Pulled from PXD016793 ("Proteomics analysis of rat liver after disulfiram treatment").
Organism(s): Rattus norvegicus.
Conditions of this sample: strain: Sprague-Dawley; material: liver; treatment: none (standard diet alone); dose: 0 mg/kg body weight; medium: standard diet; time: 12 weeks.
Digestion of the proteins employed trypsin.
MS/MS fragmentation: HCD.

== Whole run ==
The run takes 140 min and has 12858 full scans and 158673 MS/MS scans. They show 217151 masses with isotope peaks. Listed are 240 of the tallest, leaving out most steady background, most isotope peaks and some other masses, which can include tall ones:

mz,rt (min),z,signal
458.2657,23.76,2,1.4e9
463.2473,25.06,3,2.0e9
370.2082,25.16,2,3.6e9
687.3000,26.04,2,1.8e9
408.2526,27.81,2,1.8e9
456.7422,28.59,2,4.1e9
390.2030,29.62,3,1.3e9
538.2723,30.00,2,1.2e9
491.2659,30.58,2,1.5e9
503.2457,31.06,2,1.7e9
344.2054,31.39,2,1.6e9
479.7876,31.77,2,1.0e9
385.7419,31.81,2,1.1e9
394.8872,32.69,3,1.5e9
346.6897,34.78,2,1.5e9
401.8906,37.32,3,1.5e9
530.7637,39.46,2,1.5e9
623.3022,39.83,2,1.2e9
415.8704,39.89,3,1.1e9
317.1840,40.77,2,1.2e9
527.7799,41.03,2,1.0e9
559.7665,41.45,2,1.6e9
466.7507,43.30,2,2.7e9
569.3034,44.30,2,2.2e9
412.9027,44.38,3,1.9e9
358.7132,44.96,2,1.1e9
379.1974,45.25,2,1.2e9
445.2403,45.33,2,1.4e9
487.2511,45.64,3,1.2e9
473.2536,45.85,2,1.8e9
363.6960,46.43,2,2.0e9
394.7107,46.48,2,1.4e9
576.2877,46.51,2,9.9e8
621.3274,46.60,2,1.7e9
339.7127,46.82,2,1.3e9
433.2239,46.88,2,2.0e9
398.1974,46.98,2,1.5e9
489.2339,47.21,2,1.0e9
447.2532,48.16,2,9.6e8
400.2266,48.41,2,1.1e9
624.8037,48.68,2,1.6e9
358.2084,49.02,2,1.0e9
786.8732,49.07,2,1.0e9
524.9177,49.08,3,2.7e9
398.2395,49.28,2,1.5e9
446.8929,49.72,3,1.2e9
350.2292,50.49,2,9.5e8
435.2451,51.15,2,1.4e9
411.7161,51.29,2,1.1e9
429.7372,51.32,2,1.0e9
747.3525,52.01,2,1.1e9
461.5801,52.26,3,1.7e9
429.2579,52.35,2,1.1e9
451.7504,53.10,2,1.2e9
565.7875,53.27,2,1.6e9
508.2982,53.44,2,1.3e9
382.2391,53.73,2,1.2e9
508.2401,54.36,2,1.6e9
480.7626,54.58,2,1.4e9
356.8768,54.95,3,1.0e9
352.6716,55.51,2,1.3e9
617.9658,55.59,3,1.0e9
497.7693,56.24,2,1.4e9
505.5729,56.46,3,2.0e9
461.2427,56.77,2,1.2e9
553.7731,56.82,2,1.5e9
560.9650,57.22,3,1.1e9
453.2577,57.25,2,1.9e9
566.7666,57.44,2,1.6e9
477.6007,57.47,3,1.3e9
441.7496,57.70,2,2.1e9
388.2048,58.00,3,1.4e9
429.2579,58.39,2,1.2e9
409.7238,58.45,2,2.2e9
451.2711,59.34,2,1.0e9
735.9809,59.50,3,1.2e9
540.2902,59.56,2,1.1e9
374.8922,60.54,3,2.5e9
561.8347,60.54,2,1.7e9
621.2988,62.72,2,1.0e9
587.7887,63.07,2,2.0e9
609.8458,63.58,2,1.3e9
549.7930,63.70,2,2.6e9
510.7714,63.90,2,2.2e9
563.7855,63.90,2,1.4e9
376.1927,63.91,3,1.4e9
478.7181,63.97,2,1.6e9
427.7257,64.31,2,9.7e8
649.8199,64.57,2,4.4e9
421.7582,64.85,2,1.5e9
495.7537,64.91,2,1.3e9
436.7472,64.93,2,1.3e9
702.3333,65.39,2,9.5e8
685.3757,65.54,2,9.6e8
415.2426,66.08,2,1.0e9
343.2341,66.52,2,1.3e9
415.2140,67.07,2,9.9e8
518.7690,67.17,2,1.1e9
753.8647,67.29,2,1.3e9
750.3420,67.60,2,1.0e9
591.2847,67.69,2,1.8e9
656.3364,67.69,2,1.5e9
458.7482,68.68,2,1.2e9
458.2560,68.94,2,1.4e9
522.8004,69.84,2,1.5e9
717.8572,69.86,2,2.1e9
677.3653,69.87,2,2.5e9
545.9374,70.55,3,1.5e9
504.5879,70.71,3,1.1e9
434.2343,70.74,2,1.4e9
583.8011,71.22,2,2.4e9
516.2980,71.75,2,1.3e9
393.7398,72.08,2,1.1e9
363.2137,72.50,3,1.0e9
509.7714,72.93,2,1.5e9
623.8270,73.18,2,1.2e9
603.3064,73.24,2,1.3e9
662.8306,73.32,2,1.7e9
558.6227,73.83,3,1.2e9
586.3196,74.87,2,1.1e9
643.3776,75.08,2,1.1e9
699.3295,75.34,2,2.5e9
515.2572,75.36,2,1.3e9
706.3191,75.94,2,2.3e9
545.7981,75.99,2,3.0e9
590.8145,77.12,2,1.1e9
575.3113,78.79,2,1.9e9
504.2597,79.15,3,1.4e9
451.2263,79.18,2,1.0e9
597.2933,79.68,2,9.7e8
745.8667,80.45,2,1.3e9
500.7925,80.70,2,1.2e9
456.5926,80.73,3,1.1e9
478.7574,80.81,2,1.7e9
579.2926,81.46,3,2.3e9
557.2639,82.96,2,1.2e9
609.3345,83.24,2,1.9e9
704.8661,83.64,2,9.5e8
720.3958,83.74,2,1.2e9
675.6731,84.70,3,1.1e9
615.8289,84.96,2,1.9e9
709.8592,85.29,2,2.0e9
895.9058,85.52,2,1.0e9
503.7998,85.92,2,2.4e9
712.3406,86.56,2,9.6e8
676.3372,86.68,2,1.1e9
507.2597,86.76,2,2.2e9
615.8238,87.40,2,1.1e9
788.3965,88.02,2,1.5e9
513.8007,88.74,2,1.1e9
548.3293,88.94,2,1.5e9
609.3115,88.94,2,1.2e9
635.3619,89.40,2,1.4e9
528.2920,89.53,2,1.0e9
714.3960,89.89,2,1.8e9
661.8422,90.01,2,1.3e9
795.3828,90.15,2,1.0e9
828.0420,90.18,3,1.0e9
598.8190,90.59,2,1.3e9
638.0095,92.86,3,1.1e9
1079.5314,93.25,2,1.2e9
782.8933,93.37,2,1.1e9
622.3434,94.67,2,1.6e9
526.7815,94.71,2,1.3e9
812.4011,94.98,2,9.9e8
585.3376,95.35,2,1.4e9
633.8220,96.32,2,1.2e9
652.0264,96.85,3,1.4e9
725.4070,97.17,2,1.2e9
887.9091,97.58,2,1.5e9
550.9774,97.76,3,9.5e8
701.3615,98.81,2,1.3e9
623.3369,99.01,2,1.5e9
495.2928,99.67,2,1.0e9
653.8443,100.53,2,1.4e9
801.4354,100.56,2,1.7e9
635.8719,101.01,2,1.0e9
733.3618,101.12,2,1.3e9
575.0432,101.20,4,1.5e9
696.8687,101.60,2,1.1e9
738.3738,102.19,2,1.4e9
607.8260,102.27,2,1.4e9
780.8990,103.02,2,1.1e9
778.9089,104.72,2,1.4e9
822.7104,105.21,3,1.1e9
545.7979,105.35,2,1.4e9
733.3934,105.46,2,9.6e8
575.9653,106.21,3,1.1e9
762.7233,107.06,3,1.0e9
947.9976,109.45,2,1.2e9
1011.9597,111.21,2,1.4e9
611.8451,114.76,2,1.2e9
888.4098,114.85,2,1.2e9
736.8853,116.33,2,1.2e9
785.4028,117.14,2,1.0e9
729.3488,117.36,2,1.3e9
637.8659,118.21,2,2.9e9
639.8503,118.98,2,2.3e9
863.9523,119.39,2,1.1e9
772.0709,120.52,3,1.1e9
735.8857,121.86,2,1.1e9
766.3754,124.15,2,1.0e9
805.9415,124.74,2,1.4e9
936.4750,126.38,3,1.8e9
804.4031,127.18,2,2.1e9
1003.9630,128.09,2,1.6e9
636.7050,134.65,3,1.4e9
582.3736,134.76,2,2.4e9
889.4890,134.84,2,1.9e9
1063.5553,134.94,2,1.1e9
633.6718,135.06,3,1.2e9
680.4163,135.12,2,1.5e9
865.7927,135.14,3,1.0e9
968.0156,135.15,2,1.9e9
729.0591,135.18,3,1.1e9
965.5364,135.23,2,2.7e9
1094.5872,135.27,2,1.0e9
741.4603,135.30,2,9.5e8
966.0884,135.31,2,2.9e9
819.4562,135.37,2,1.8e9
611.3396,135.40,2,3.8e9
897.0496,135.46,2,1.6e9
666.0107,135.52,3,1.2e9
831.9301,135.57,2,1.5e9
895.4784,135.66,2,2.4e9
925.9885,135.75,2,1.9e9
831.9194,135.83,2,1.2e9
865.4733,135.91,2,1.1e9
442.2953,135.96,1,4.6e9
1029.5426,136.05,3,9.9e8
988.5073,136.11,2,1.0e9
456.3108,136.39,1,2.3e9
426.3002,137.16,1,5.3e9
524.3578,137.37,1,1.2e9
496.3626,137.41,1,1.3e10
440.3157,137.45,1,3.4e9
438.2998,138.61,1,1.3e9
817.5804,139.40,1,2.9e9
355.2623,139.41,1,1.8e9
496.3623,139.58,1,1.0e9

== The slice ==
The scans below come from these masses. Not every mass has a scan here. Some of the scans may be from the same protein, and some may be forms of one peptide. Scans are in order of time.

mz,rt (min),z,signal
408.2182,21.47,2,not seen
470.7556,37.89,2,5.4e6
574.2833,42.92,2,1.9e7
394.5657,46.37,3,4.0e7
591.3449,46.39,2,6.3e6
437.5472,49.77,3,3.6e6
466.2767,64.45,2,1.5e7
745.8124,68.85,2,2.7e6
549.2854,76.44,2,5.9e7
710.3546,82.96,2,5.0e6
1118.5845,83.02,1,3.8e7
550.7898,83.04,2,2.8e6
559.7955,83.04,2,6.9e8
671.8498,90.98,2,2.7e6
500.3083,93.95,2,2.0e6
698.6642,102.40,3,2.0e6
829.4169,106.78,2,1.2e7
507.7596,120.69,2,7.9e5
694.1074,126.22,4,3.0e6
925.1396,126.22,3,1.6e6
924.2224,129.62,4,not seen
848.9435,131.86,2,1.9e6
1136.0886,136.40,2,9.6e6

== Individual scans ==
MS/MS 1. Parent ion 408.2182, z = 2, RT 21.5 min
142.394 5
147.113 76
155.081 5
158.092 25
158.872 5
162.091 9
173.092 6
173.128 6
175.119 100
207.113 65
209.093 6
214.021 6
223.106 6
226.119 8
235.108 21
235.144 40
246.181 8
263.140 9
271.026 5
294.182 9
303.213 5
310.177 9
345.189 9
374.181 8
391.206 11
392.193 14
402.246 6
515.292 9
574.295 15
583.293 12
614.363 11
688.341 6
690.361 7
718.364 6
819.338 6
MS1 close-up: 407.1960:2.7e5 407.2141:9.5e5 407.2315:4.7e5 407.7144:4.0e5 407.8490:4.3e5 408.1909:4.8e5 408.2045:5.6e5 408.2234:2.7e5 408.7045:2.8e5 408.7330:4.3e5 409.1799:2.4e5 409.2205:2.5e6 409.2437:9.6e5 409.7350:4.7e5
Interpreted peaks: no assignments
Peptide matches: none found

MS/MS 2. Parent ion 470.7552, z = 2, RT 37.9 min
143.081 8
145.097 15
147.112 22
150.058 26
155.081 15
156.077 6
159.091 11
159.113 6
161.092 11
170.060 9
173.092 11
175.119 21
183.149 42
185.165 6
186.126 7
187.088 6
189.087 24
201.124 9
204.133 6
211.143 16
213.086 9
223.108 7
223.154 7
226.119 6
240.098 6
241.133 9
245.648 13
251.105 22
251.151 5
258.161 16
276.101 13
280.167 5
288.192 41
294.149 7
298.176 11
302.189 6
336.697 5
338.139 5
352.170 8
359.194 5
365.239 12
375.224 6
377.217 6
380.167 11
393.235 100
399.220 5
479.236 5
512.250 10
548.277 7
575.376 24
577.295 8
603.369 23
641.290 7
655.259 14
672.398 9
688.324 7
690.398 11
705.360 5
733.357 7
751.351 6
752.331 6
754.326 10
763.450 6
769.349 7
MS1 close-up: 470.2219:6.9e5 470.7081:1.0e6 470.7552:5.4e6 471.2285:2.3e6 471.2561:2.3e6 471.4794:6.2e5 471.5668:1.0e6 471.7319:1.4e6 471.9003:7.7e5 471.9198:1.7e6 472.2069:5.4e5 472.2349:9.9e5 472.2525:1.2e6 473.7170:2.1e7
Interpreted peaks: 150.058 (y1 +M), 251.105 (y2 +T), 338.139 (y3 +S), 548.277 (y5 +PI), 393.235 (b3 +RVH), 245.648 (b4²⁺ +P), 603.369 (b5 +I), 302.189 (b5²⁺), 690.398 (b6 +S), 375.224 (b3-H2O), 672.398 (b6-H2O), 336.697 (b6-H2O²⁺), 365.239 (a3), 575.376 (a5), 280.167 (internal PIS-H2O), 298.176 (internal PIS), 399.220 (internal PIST)
Peptide matches:
* RVHPISTM (prob. 95%)
From: L-lactate dehydrogenase A chain (Ldha, P04642)

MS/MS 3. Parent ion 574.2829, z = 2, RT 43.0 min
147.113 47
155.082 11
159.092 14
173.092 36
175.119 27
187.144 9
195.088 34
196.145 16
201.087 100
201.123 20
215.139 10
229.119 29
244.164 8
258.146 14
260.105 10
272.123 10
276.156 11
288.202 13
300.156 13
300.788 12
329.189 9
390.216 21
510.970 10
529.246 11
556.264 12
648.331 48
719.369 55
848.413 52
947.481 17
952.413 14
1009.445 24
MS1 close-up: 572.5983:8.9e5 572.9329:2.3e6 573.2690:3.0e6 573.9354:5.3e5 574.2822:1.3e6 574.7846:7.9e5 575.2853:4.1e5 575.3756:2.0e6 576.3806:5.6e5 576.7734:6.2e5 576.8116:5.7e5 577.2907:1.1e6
Interpreted peaks: 175.119 (y1 +R), 288.202 (y2 +L), 648.331 (y6), 719.369 (y7 +A), 848.413 (y8 +E), 947.481 (y9 +V), 201.087 (b2 +AE), 300.156 (b3 +V), 173.092 (a2), 201.123 (internal EV-CO), 229.119 (internal EV)
Peptide matches:
* AEVEAGSSELR (prob. 99%)
From: Gasdermin domain containing 1 (Predicted), isoform CRA_a (Gsdmd, A6HS22)

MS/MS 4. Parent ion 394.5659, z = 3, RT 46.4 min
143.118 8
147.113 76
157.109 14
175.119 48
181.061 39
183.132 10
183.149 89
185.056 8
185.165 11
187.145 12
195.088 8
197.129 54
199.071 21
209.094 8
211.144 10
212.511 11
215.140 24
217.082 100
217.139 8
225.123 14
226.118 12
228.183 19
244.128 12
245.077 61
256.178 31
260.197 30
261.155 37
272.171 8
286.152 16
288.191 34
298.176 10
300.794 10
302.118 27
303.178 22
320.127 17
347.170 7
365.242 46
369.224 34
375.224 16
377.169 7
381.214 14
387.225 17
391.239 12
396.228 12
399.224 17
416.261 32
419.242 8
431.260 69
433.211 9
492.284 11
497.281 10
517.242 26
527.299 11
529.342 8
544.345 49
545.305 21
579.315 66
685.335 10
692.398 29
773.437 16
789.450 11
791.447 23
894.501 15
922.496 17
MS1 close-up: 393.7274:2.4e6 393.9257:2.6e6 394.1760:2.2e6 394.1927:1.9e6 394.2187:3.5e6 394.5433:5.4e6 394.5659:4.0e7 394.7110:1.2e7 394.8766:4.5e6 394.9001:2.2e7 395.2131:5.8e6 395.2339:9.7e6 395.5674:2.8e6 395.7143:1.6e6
Relative to scan 2, the neutral mass is about 241.18 Da heavier. Shifted by that mass: that scan's y1 to 391.239 (y3 here), y2 to 492.284 (y4 here), y3 to 579.315 (y5 here), y5 to 789.450 (y7 here).
Interpreted peaks: 147.113 (y1 +K), 260.197 (y2 +I), 391.239 (y3 +M), 492.284 (y4 +T), 579.315 (y5 +S), 692.398 (y6 +I), 789.450 (y7 +P), 256.178 (b2 +RV), 791.447 (b7), 396.228 (b7²⁺), 922.496 (b8 +M), 375.224 (b3-H2O), 773.437 (b7-H2O), 387.225 (b7-H2O²⁺), 228.183 (a2), 365.242 (a3), 894.501 (a8), 298.176 (internal PIS), 302.118 (internal STM-H2O), 320.127 (internal STM), 399.224 (internal PIST), 433.211 (internal ISTM)
Peptide matches:
* RVHPISTMIK (prob. 99%)
From: L-lactate dehydrogenase A chain (Ldha, P04642)

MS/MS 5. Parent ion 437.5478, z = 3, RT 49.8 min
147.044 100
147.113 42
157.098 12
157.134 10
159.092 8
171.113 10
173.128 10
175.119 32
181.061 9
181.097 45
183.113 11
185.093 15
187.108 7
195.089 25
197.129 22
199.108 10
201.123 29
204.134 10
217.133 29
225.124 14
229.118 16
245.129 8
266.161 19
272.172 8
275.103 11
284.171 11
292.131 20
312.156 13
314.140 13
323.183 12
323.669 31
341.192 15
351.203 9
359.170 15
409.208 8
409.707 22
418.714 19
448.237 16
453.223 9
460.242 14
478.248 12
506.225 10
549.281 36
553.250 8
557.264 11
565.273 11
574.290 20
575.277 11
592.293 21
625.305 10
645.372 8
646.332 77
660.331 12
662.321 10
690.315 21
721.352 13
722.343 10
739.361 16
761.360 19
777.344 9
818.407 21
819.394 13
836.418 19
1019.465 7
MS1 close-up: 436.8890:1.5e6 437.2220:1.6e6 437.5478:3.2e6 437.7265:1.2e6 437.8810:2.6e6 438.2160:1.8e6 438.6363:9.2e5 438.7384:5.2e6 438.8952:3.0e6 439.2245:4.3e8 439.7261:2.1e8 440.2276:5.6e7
Interpreted peaks: 175.119 (y1 +R), 721.352 (b6), 818.407 (b7 +P), 409.707 (b7²⁺), 453.223 (b8²⁺ +S)
Peptide matches:
* QTEHPKPSAC[Carbamidomethyl]R (prob. 45%)
From: Cyclin-dependent kinase inhibitor 1B (Cdkn1b, A0ABK0LCD0), if the peptide is right

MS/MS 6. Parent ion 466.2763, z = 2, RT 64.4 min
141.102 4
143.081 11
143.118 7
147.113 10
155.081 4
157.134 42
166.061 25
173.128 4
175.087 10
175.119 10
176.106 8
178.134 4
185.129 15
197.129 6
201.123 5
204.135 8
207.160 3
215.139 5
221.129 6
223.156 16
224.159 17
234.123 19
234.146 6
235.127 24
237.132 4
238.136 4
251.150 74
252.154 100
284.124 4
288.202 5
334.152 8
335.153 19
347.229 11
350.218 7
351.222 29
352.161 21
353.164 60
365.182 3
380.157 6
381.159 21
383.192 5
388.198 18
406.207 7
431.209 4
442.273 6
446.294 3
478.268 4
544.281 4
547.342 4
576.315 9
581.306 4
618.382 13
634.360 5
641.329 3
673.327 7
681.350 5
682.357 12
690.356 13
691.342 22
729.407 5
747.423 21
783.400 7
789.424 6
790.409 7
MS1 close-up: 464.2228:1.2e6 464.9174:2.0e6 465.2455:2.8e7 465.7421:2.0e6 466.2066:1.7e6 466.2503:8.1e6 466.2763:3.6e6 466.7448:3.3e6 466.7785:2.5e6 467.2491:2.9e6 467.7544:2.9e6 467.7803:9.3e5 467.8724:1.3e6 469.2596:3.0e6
Interpreted peaks: 147.113 (y1 +K), 234.146 (y2 +S), 347.229 (y3 +L), 446.294 (y4 +V), 547.342 (y5 +T), 618.382 (y6 +A), 747.423 (y7 +E), 185.129 (b2 +AL), 215.139 (y4-NH3²⁺), 729.407 (y7-H2O), 157.134 (a2)
Peptide matches:
* ALEATVLSK (prob. 99%)
From: Gasdermin domain containing 1 (Predicted), isoform CRA_a (Gsdmd, A6HS22)

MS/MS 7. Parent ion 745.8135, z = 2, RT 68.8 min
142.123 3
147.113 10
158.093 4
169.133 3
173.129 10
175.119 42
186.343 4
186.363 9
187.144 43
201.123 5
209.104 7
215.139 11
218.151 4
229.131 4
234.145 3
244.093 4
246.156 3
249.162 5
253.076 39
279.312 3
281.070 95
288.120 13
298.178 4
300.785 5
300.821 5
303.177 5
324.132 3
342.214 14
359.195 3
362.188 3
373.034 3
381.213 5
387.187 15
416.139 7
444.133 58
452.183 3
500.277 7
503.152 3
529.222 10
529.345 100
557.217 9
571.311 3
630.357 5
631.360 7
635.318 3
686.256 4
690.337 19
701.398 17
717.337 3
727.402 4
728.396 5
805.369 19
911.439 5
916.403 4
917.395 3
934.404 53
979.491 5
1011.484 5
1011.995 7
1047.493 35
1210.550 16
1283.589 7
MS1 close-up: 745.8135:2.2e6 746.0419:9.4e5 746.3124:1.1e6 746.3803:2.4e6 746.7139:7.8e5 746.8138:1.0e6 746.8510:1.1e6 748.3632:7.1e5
Interpreted peaks: 175.119 (y1 +R), 303.177 (y2 +Q), 690.337 (y5 +NC[Carbamidomethyl]L), 805.369 (y6 +D), 934.404 (y7 +E), 1047.493 (y8 +I), 1210.550 (y9 +Y), 281.070 (b2 +C[Pyro-carbamidomethyl]H), 444.133 (b3 +Y), 557.217 (b4 +I), 686.256 (b5 +E), 158.093 (y1-NH3), 253.076 (a2), 416.139 (a3), 529.222 (a4)
Peptide matches:
* C[Pyro-carbamidomethyl]HYIEDNC[Carbamidomethyl]LQR (prob. 75%)
From: ATP synthase subunit s, mitochondrial (Dmac2l, Q5XIM4), if the peptide is right

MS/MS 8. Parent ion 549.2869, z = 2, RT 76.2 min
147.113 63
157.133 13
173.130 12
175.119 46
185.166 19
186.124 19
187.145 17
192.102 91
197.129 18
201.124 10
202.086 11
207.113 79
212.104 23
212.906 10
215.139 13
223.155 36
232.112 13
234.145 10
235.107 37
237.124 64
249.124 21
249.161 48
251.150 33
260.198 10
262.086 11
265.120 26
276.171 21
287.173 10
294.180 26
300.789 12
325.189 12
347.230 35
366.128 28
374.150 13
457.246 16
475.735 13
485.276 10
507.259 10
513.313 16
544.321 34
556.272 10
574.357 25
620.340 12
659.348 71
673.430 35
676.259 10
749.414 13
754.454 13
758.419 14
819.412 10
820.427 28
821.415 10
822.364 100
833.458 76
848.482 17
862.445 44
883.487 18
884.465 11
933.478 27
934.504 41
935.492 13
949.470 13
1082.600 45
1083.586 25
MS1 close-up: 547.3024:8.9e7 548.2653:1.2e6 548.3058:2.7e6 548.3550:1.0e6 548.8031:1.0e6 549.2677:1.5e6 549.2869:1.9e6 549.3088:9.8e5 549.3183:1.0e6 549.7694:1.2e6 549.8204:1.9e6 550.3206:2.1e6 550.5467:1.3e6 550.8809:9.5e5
Interpreted peaks: 147.113 (y1 +K), 260.198 (y2 +I), 347.230 (y3 +S), 574.357 (y5 +NL), 673.430 (y6 +V), 833.458 (y7 +C[Carbamidomethyl]), 934.504 (y8 +T), 265.120 (b2 +YT), 237.124 (a2), 374.150 (internal C[Carbamidomethyl]VN)
Peptide matches:
* YTC[Carbamidomethyl]VNLSIK (prob. 99%)
From: Gasdermin domain containing 1 (Predicted), isoform CRA_a (Gsdmd, A6HS22)

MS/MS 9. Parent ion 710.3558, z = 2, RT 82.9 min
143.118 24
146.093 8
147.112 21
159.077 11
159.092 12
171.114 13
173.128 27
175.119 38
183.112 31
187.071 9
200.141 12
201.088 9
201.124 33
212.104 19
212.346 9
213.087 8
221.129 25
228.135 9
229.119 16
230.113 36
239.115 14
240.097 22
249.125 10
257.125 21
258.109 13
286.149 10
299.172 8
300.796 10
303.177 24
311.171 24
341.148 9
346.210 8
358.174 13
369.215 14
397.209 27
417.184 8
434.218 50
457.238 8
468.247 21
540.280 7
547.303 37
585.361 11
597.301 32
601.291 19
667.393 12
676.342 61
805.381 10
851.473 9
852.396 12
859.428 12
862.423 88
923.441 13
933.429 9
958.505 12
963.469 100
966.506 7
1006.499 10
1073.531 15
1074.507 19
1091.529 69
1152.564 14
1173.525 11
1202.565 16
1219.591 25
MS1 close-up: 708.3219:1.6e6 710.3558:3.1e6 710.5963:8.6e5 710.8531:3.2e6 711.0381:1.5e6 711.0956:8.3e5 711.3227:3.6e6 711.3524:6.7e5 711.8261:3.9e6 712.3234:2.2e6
Interpreted peaks: 175.119 (y1 +R), 303.177 (y2 +Q), 434.218 (y3 +M), 547.303 (y4 +I), 676.342 (y5 +E), 862.423 (y6 +W), 963.469 (y7 +T), 1091.529 (y8 +Q), 1219.591 (y9 +Q), 201.124 (b2 +VT), 457.238 (b4 +QQ), 286.149 (y2-NH3), 1073.531 (y8-H2O), 1074.507 (y8-NH3), 1202.565 (y9-NH3), 601.291 (y9-H2O²⁺), 183.112 (b2-H2O), 311.171 (b3-H2O), 540.280 (b5-H2O), 173.128 (a2), 212.104 (internal TQ-H2O), 230.113 (internal TQ), 257.125 (internal QQ), 358.174 (internal TQQ), 159.092 (immonium W)
Peptide matches:
* VTQQTWEIMQR (prob. 99%)
From: Gasdermin domain containing 1 (Predicted), isoform CRA_a (Gsdmd, A6HS22)

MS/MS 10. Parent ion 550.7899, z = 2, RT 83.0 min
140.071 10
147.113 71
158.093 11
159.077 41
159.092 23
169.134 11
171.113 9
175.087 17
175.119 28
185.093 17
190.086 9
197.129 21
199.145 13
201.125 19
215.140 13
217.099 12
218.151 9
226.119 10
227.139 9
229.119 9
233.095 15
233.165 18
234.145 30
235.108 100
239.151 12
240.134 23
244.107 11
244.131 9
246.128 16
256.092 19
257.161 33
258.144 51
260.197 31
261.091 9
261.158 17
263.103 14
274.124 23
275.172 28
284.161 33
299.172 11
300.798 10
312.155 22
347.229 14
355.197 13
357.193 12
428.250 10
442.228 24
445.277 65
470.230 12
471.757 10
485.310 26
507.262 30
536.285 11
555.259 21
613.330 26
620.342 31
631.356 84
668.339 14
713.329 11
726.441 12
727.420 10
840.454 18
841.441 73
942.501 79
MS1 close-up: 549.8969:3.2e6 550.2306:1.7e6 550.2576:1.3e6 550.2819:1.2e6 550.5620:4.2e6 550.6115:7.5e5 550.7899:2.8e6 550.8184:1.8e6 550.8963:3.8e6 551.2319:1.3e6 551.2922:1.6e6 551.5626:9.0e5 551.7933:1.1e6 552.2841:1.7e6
Interpreted peaks: 147.113 (y1 +K), 275.172 (y2 +Q), 445.277 (y4 +GI), 631.356 (y5 +W), 942.501 (y8 +D[Dehydrated]TL), 471.757 (y8²⁺), 159.077 (b2 +SA), 256.092 (b3 +D[Dehydrated]), 470.230 (b5 +TL), 713.329 (b7 +WG), 257.161 (y2-H2O), 258.144 (y2-NH3), 428.250 (y4-NH3), 727.420 (y6-NH3), 442.228 (a5), 299.172 (internal GIQ), 312.155 (internal D[Dehydrated]TL), 357.193 (internal LWG), 159.092 (immonium W)
Peptide matches:
* SAD[Dehydrated]TLWGIQK (prob. 80%)
* SADT[Dehydrated]LWGIQK (prob. 10%)
From: L-lactate dehydrogenase A chain (Ldha, P04642)

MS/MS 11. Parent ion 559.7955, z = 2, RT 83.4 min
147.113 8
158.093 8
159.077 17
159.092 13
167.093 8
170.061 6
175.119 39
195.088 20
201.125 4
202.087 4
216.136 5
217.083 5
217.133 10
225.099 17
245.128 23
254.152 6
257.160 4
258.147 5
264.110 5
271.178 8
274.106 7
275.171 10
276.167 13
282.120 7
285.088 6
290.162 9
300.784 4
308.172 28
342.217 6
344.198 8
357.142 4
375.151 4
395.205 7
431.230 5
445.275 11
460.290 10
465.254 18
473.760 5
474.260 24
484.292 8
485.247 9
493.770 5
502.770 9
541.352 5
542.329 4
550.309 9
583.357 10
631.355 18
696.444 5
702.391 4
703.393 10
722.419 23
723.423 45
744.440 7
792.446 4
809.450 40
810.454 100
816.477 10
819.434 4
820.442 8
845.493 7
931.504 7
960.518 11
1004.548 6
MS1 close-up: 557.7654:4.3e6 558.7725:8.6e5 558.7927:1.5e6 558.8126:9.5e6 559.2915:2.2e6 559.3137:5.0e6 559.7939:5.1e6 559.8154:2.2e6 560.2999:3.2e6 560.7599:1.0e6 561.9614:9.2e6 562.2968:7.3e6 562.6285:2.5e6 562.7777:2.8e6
Interpreted peaks: 147.113 (y1 +K), 275.171 (y2 +Q), 445.275 (y4 +GI), 631.355 (y5 +W), 744.440 (y6 +L), 845.493 (y7 +T), 960.518 (y8 +D), 159.077 (b2 +SA), 274.106 (b3 +D), 375.151 (b4 +T), 257.160 (y2-H2O), 258.147 (y2-NH3), 357.142 (b4-H2O), 159.092 (immonium W)
Peptide matches:
* SADTLWGIQK (prob. 99%)
From: L-lactate dehydrogenase A chain (Ldha, P04642)

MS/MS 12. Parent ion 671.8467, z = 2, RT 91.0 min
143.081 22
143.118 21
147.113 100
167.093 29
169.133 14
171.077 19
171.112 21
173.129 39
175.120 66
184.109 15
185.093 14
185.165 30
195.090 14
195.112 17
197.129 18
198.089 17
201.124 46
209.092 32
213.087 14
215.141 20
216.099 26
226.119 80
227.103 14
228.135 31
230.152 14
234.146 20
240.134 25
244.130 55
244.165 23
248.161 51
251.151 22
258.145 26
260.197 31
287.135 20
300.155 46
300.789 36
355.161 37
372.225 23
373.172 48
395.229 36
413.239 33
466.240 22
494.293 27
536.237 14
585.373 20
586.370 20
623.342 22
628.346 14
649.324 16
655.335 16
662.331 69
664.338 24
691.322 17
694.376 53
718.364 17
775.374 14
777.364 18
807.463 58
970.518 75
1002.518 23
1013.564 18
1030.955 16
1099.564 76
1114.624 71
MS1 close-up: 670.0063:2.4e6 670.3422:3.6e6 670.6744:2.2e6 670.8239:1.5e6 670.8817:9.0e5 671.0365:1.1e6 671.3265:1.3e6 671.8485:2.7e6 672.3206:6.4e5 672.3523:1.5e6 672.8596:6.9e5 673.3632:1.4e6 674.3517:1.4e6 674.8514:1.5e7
Interpreted peaks: 147.113 (y1 +K), 248.161 (y2 +T), 395.229 (y3 +F), 494.293 (y4 +V), 623.342 (y5 +E), 694.376 (y6 +A), 807.463 (y7 +L), 970.518 (y8 +Y), 1099.564 (y9 +E), 244.130 (b2 +DK), 373.172 (b3 +E), 536.237 (b4 +Y), 649.324 (b5 +L), 230.152 (y2-H2O), 226.119 (b2-H2O), 227.103 (b2-NH3), 355.161 (b3-H2O), 300.155 (internal AEV), 413.239 (internal LAEV)
Peptide matches:
* DKEYLAEVFTK (prob. 99%)
From: ATP synthase subunit s, mitochondrial (Dmac2l, Q5XIM4)

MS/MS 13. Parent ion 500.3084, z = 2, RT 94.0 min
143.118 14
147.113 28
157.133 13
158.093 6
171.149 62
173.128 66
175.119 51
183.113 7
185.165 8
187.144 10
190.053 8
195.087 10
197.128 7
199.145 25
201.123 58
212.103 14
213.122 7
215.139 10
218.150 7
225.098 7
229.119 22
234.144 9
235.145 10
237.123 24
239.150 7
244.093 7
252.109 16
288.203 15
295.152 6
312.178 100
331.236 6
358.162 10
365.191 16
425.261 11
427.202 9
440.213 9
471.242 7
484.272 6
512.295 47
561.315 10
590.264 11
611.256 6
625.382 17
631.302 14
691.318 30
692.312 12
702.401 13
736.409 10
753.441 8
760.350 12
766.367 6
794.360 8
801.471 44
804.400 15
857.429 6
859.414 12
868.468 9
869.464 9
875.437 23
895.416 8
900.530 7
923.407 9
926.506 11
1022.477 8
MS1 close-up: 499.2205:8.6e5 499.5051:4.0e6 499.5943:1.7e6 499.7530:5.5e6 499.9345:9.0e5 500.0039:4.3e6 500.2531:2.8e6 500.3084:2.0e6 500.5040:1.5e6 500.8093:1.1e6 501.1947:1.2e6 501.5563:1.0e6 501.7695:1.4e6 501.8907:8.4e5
Interpreted peaks: 147.113 (y1 +K), 218.150 (y2 +A), 331.236 (y3 +L), 702.401 (y6 +EEL), 801.471 (y7 +V), 900.530 (y8 +V), 199.145 (b2 +VV), 201.123 (y2-NH3), 171.149 (a2), 358.162 (internal VEE), 471.242 (internal VEEL)
Peptide matches:
* VVVEELLAK (prob. 98%)
From: Uncharacterized protein RGD1561893_predicted (RGD1561893_predicted, A6IP01)
Probably mixed in: VEVRPM[Oxidation]MYVALTYDHR (4+), giving 175.119 (y1), 229.119 (b2), 312.178 (y2), 427.202 (y3), 590.264 (y4), 691.318 (y5), 804.400 (y6), 859.414 (b7), 875.437 (y7), 1022.477 (b8)

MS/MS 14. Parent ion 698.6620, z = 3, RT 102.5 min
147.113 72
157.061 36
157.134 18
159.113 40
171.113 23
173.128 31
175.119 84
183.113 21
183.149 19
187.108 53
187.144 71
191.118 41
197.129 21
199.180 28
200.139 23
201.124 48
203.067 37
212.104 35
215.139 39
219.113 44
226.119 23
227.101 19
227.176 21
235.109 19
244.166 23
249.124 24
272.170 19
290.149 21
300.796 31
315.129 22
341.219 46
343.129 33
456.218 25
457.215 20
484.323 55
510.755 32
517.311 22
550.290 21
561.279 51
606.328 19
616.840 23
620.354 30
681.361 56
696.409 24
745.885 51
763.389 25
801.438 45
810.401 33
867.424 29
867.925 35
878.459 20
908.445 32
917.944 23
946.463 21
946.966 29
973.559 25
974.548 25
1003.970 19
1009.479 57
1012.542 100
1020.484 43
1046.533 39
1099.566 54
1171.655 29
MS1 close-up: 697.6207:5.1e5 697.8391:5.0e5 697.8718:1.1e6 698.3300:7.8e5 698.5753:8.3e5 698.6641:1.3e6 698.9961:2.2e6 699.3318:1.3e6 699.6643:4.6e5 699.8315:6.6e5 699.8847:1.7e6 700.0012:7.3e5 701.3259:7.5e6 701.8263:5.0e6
Interpreted peaks: 175.119 (y1 +R), 620.354 (y5), 510.755 (y8²⁺ +RED), 616.840 (y10²⁺ +VI), 681.361 (y11²⁺ +E), 745.885 (y12²⁺ +E), 810.401 (y13²⁺ +E), 867.424 (y14²⁺ +N), 917.944 (y15²⁺ +T), 946.463 (y16²⁺ +G), 1003.970 (y17²⁺ +D), 203.067 (b2 +SD), 343.129 (b4-H2O), 867.925 (y14²⁺ M+1), 946.966 (y16²⁺ M+1)
Peptide matches:
* SDGTNEEEVIREDFQGLR (prob. 99%)
From: Gasdermin domain containing 1 (Predicted), isoform CRA_a (Gsdmd, A6HS22)

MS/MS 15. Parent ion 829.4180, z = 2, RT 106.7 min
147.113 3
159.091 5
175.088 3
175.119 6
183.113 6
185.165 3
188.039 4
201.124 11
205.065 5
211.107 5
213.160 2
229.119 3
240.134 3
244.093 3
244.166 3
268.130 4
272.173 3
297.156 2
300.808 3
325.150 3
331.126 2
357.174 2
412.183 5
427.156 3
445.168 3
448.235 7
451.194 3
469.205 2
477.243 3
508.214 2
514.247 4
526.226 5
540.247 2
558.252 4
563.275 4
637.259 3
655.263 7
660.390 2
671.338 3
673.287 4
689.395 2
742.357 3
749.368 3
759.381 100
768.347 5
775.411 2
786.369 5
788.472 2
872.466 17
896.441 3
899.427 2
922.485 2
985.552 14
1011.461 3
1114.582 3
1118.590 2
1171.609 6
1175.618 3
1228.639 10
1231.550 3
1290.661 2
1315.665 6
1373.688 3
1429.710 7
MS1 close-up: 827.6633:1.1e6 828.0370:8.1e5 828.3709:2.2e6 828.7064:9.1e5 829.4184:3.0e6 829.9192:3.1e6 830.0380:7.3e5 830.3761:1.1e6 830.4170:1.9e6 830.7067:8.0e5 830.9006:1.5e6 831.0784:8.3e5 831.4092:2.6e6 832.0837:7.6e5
Interpreted peaks: 175.119 (y1 +R), 448.235 (y3 +C[Carbamidomethyl]L), 759.381 (y6 +PVD), 872.466 (y7 +I), 985.552 (y8 +L), 1114.582 (y9 +E), 1171.609 (y10 +G), 1228.639 (y11 +G), 1315.665 (y12 +S), 1429.710 (y14 +GG), 229.119 (b2 +EV), 673.287 (b8), 786.369 (b9 +L), 742.357 (y6-NH3), 211.107 (b2-H2O), 268.130 (b3-H2O), 325.150 (b4-H2O), 412.183 (b5-H2O), 469.205 (b6-H2O), 526.226 (b7-H2O), 655.263 (b8-H2O), 768.347 (b9-H2O), 201.124 (a2), 244.093 (internal GGE), 331.126 (internal SGGE)
Peptide matches:
* EVGGSGGELIPVDC[Carbamidomethyl]LR (prob. 99%)
From: Gasdermin domain containing 1 (Predicted), isoform CRA_a (Gsdmd, A6HS22)

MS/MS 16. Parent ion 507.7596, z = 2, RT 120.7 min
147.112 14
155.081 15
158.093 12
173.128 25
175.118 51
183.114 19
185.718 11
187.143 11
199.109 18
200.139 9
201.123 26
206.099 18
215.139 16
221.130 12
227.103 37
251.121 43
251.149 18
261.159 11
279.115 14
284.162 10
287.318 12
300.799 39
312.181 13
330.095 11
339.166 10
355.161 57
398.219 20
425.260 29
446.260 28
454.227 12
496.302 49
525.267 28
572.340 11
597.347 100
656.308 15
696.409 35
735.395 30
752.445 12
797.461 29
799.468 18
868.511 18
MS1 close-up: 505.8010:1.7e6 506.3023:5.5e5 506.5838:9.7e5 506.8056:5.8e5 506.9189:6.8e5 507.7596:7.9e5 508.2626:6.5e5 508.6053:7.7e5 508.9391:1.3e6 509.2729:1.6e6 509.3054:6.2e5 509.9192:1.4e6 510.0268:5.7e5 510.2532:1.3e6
Interpreted peaks: 175.118 (y1 +R), 312.181 (y2 +H), 425.260 (y3 +L), 496.302 (y4 +A), 597.347 (y5 +T), 201.123 (b2 +TV), 158.093 (y1-NH3), 183.114 (b2-H2O), 173.128 (a2)
Peptide matches:
* TVGC[Carbamidomethyl]TALHR (prob. 99%)
From: Uncharacterized protein RGD1561893_predicted (RGD1561893_predicted, A6IP01)

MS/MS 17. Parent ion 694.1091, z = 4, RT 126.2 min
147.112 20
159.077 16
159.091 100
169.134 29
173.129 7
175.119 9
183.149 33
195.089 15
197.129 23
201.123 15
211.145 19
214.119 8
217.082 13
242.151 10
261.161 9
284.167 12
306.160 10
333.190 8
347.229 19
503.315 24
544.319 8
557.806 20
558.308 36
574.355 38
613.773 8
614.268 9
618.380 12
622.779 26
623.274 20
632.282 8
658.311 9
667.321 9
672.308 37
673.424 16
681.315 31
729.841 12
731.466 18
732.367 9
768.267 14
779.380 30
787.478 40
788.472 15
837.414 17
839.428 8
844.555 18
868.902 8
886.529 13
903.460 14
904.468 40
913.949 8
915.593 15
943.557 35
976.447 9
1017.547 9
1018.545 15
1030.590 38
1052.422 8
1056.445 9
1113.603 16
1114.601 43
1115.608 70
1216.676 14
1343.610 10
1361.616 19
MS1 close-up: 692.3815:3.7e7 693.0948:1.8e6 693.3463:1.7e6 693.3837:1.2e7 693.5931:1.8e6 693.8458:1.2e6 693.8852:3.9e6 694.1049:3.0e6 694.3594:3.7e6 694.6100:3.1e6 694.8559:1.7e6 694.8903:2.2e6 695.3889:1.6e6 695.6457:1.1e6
Interpreted peaks: 147.112 (y1 +K), 347.229 (y3 +SL), 503.315 (y5 +GV), 574.355 (y6 +A), 673.424 (y7 +V), 886.529 (y9 +VN), 943.557 (y10 +G), 1030.590 (y11 +S), 1216.676 (y12 +W), 195.089 (b2 +HG), 779.380 (b7), 1361.616 (b13), 681.315 (b13²⁺), 729.841 (b14²⁺ +P), 622.779 (b12-H2O²⁺), 1343.610 (b13-H2O), 672.308 (b13-H2O²⁺), 169.134 (internal VP-CO), 173.129 (internal SL-CO), 197.129 (internal VP), 201.123 (internal SL), 214.119 (internal VN), 159.091 (immonium W)
Peptide matches:
* HGWVLGEHGDSSVPVWSGVNVAGVSLK (prob. 99%)
From: L-lactate dehydrogenase A chain (Ldha, P04642)

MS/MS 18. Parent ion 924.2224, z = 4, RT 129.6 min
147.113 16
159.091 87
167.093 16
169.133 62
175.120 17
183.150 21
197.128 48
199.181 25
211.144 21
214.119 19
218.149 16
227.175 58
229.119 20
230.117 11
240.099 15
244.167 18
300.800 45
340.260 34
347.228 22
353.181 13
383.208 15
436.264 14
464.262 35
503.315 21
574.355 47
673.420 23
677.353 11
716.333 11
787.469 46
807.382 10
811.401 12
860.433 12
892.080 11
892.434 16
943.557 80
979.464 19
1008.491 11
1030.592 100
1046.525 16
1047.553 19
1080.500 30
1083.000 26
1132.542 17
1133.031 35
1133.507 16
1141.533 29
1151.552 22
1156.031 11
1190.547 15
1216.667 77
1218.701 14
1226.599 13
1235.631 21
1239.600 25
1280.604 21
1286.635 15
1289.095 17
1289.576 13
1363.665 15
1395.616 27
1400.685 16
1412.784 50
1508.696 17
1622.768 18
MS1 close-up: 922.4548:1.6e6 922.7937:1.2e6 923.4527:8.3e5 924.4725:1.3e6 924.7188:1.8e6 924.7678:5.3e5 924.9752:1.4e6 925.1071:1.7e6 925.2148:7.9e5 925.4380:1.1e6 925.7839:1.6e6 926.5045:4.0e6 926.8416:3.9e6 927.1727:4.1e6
Interpreted peaks: 147.113 (y1 +K), 347.228 (y3 +SL), 503.315 (y5 +GV), 574.355 (y6 +A), 673.420 (y7 +V), 787.469 (y8 +N), 943.557 (y10 +GV), 1030.592 (y11 +S), 1216.667 (y12 +W), 1412.784 (y14 +PV), 860.433 (y25³⁺), 464.262 (b4), 1400.685 (b12), 1141.533 (b21²⁺), 1239.600 (b23²⁺ +PV), 1083.000 (b20-H2O²⁺), 1132.542 (b21-H2O²⁺), 436.264 (a4), 169.133 (internal VP-CO), 183.150 (internal PL-CO), 197.128 (internal VP), 211.144 (internal PL), 214.119 (internal VN), 383.208 (internal PVW), 159.091 (immonium W)
Peptide matches:
* LGVH[Carbamidomethyl]PLSC[Carbamidomethyl]HGWVLGEHGDSSVPVWSGVNVAGVSLK (prob. 35%)
From: L-lactate dehydrogenase A chain (Ldha, P04642), if the peptide is right

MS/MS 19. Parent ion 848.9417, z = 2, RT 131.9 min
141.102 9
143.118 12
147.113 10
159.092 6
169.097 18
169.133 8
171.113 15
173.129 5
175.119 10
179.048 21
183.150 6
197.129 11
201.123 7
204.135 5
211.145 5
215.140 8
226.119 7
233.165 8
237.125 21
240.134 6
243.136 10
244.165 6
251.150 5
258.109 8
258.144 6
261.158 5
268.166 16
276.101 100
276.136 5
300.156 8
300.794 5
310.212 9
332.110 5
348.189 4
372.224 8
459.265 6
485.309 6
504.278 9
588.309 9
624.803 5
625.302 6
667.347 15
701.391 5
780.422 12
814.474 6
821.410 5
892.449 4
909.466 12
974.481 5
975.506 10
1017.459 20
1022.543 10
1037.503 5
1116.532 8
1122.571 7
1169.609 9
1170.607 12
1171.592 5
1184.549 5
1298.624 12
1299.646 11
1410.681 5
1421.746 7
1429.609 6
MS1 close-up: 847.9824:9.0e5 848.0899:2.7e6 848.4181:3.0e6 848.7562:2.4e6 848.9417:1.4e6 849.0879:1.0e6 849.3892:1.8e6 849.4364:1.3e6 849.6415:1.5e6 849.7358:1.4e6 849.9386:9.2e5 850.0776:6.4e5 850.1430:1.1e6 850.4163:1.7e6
Interpreted peaks: 179.048 (y1 +C[Carbamidomethyl]), 276.101 (y2 +P), 821.410 (y7), 171.113 (b2 +GL), 504.278 (b5 +YGI), 975.506 (b9), 1122.571 (b10 +F), 1421.746 (b13 +LSV), 143.118 (a2), 348.189 (internal FLS)
Peptide matches:
* GLYGIKEDVFLSVPC[Carbamidomethyl] (prob. 90%)
From: L-lactate dehydrogenase A chain (Ldha, P04642)

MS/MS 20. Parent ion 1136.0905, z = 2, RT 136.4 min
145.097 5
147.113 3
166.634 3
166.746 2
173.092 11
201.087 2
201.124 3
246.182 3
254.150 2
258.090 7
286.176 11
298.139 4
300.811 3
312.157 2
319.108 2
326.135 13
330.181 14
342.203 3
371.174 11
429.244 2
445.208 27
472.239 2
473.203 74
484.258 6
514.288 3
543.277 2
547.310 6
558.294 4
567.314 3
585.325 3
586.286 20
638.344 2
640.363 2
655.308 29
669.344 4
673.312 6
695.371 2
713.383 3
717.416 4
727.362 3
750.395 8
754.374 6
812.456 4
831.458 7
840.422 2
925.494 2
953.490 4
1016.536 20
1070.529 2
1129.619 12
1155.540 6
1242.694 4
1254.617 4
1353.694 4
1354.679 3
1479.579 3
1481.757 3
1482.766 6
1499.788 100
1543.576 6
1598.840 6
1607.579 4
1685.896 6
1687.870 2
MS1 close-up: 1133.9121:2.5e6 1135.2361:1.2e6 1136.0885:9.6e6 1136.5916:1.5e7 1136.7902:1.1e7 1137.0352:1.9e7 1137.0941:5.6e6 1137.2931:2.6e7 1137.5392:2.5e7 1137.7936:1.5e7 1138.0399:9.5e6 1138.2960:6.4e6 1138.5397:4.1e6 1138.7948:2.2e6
Interpreted peaks: 147.113 (y1 +K), 246.182 (y2 +V), 547.310 (y5 +SDV), 717.416 (y7 +GI), 831.458 (y8 +N), 1016.536 (y10 +GQ), 1129.619 (y11 +L), 1242.694 (y12 +I), 1499.788 (y14 +PC[Carbamidomethyl]), 750.395 (y14²⁺), 1598.840 (y15 +V), 1685.896 (y16 +S), 326.135 (b3 +[Glu->pyro-Glu]-EDV), 473.203 (b4 +F), 586.286 (b5 +L), 673.312 (b6 +S), 1481.757 (y14-H2O), 1482.766 (y14-NH3), 655.308 (b6-H2O), 754.374 (b7-H2O), 298.139 (a3), 445.208 (a4), 558.294 (a5), 201.124 (internal LS), 258.090 (internal PC[Carbamidomethyl]), 371.174 (internal PC[Carbamidomethyl]I), 484.258 (internal PC[Carbamidomethyl]IL)
Peptide matches:
* [Glu->pyro-Glu]-EDVFLSVPC[Carbamidomethyl]ILGQNGISDVVK (prob. 75%)
From: L-lactate dehydrogenase A chain (Ldha, P04642), if the peptide is right

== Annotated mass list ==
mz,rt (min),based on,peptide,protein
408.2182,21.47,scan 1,unknown,-
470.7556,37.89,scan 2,RVHPISTM,Ldha
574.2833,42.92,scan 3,AEVEAGSSELR,Gsdmd
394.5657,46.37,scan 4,RVHPISTMIK,Ldha
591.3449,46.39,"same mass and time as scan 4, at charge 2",RVHPISTMIK,Ldha
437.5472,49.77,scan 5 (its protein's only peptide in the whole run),QTEHPKPSAC[Carbamidomethyl]R (only a guess),"Cdkn1b, if the peptide is right (rests on one peptide)"
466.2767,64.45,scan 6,ALEATVLSK,Gsdmd
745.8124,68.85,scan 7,C[Pyro-carbamidomethyl]HYIEDNC[Carbamidomethyl]LQR (uncertain),"Dmac2l, if the peptide is right"
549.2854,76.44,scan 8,YTC[Carbamidomethyl]VNLSIK,Gsdmd
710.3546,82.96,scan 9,VTQQTWEIMQR,Gsdmd
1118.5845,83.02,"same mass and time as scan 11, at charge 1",SADTLWGIQK,Ldha
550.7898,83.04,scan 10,SAD[Dehydrated]TLWGIQK (site uncertain),Ldha
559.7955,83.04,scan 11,SADTLWGIQK,Ldha
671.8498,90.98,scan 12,DKEYLAEVFTK,Dmac2l
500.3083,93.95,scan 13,VVVEELLAK,Uncharacterized protein RGD1561893_predicted (A6IP01)
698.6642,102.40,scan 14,SDGTNEEEVIREDFQGLR,Gsdmd
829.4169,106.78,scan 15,EVGGSGGELIPVDC[Carbamidomethyl]LR,Gsdmd
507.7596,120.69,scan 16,TVGC[Carbamidomethyl]TALHR,Uncharacterized protein RGD1561893_predicted (A6IP01)
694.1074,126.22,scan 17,HGWVLGEHGDSSVPVWSGVNVAGVSLK,Ldha
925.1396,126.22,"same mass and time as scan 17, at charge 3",HGWVLGEHGDSSVPVWSGVNVAGVSLK,Ldha
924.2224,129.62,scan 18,LGVH[Carbamidomethyl]PLSC[Carbamidomethyl]HGWVLGEHGDSSVPVWSGVNVAGVSLK (only a guess),"Ldha, if the peptide is right"
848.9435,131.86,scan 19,GLYGIKEDVFLSVPC[Carbamidomethyl],Ldha
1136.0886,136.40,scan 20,[Glu->pyro-Glu]-EDVFLSVPC[Carbamidomethyl]ILGQNGISDVVK (uncertain),"Ldha, if the peptide is right"

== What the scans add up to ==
- Scans 2, 4, 10, 11, 17 and 19: 5 peptides of L-lactate dehydrogenase A chain (Ldha, P04642). These scans cover residues 186-212, 269-293 and 319-328 of its 332 residues. Scans 18 and 20 may belong here too.
- Scans 3, 6, 8, 9, 14 and 15: 6 peptides of Gasdermin domain containing 1 (Predicted), isoform CRA_a (Gsdmd, A6HS22). These scans cover residues 15-30, 55-63, 126-136, 276-304 and 396-404 of its 488 residues.
- Scans 13 and 16: 2 peptides of Uncharacterized protein RGD1561893_predicted (RGD1561893_predicted, A6IP01). These scans cover residues 719-727 and 974-982 of its 1102 residues.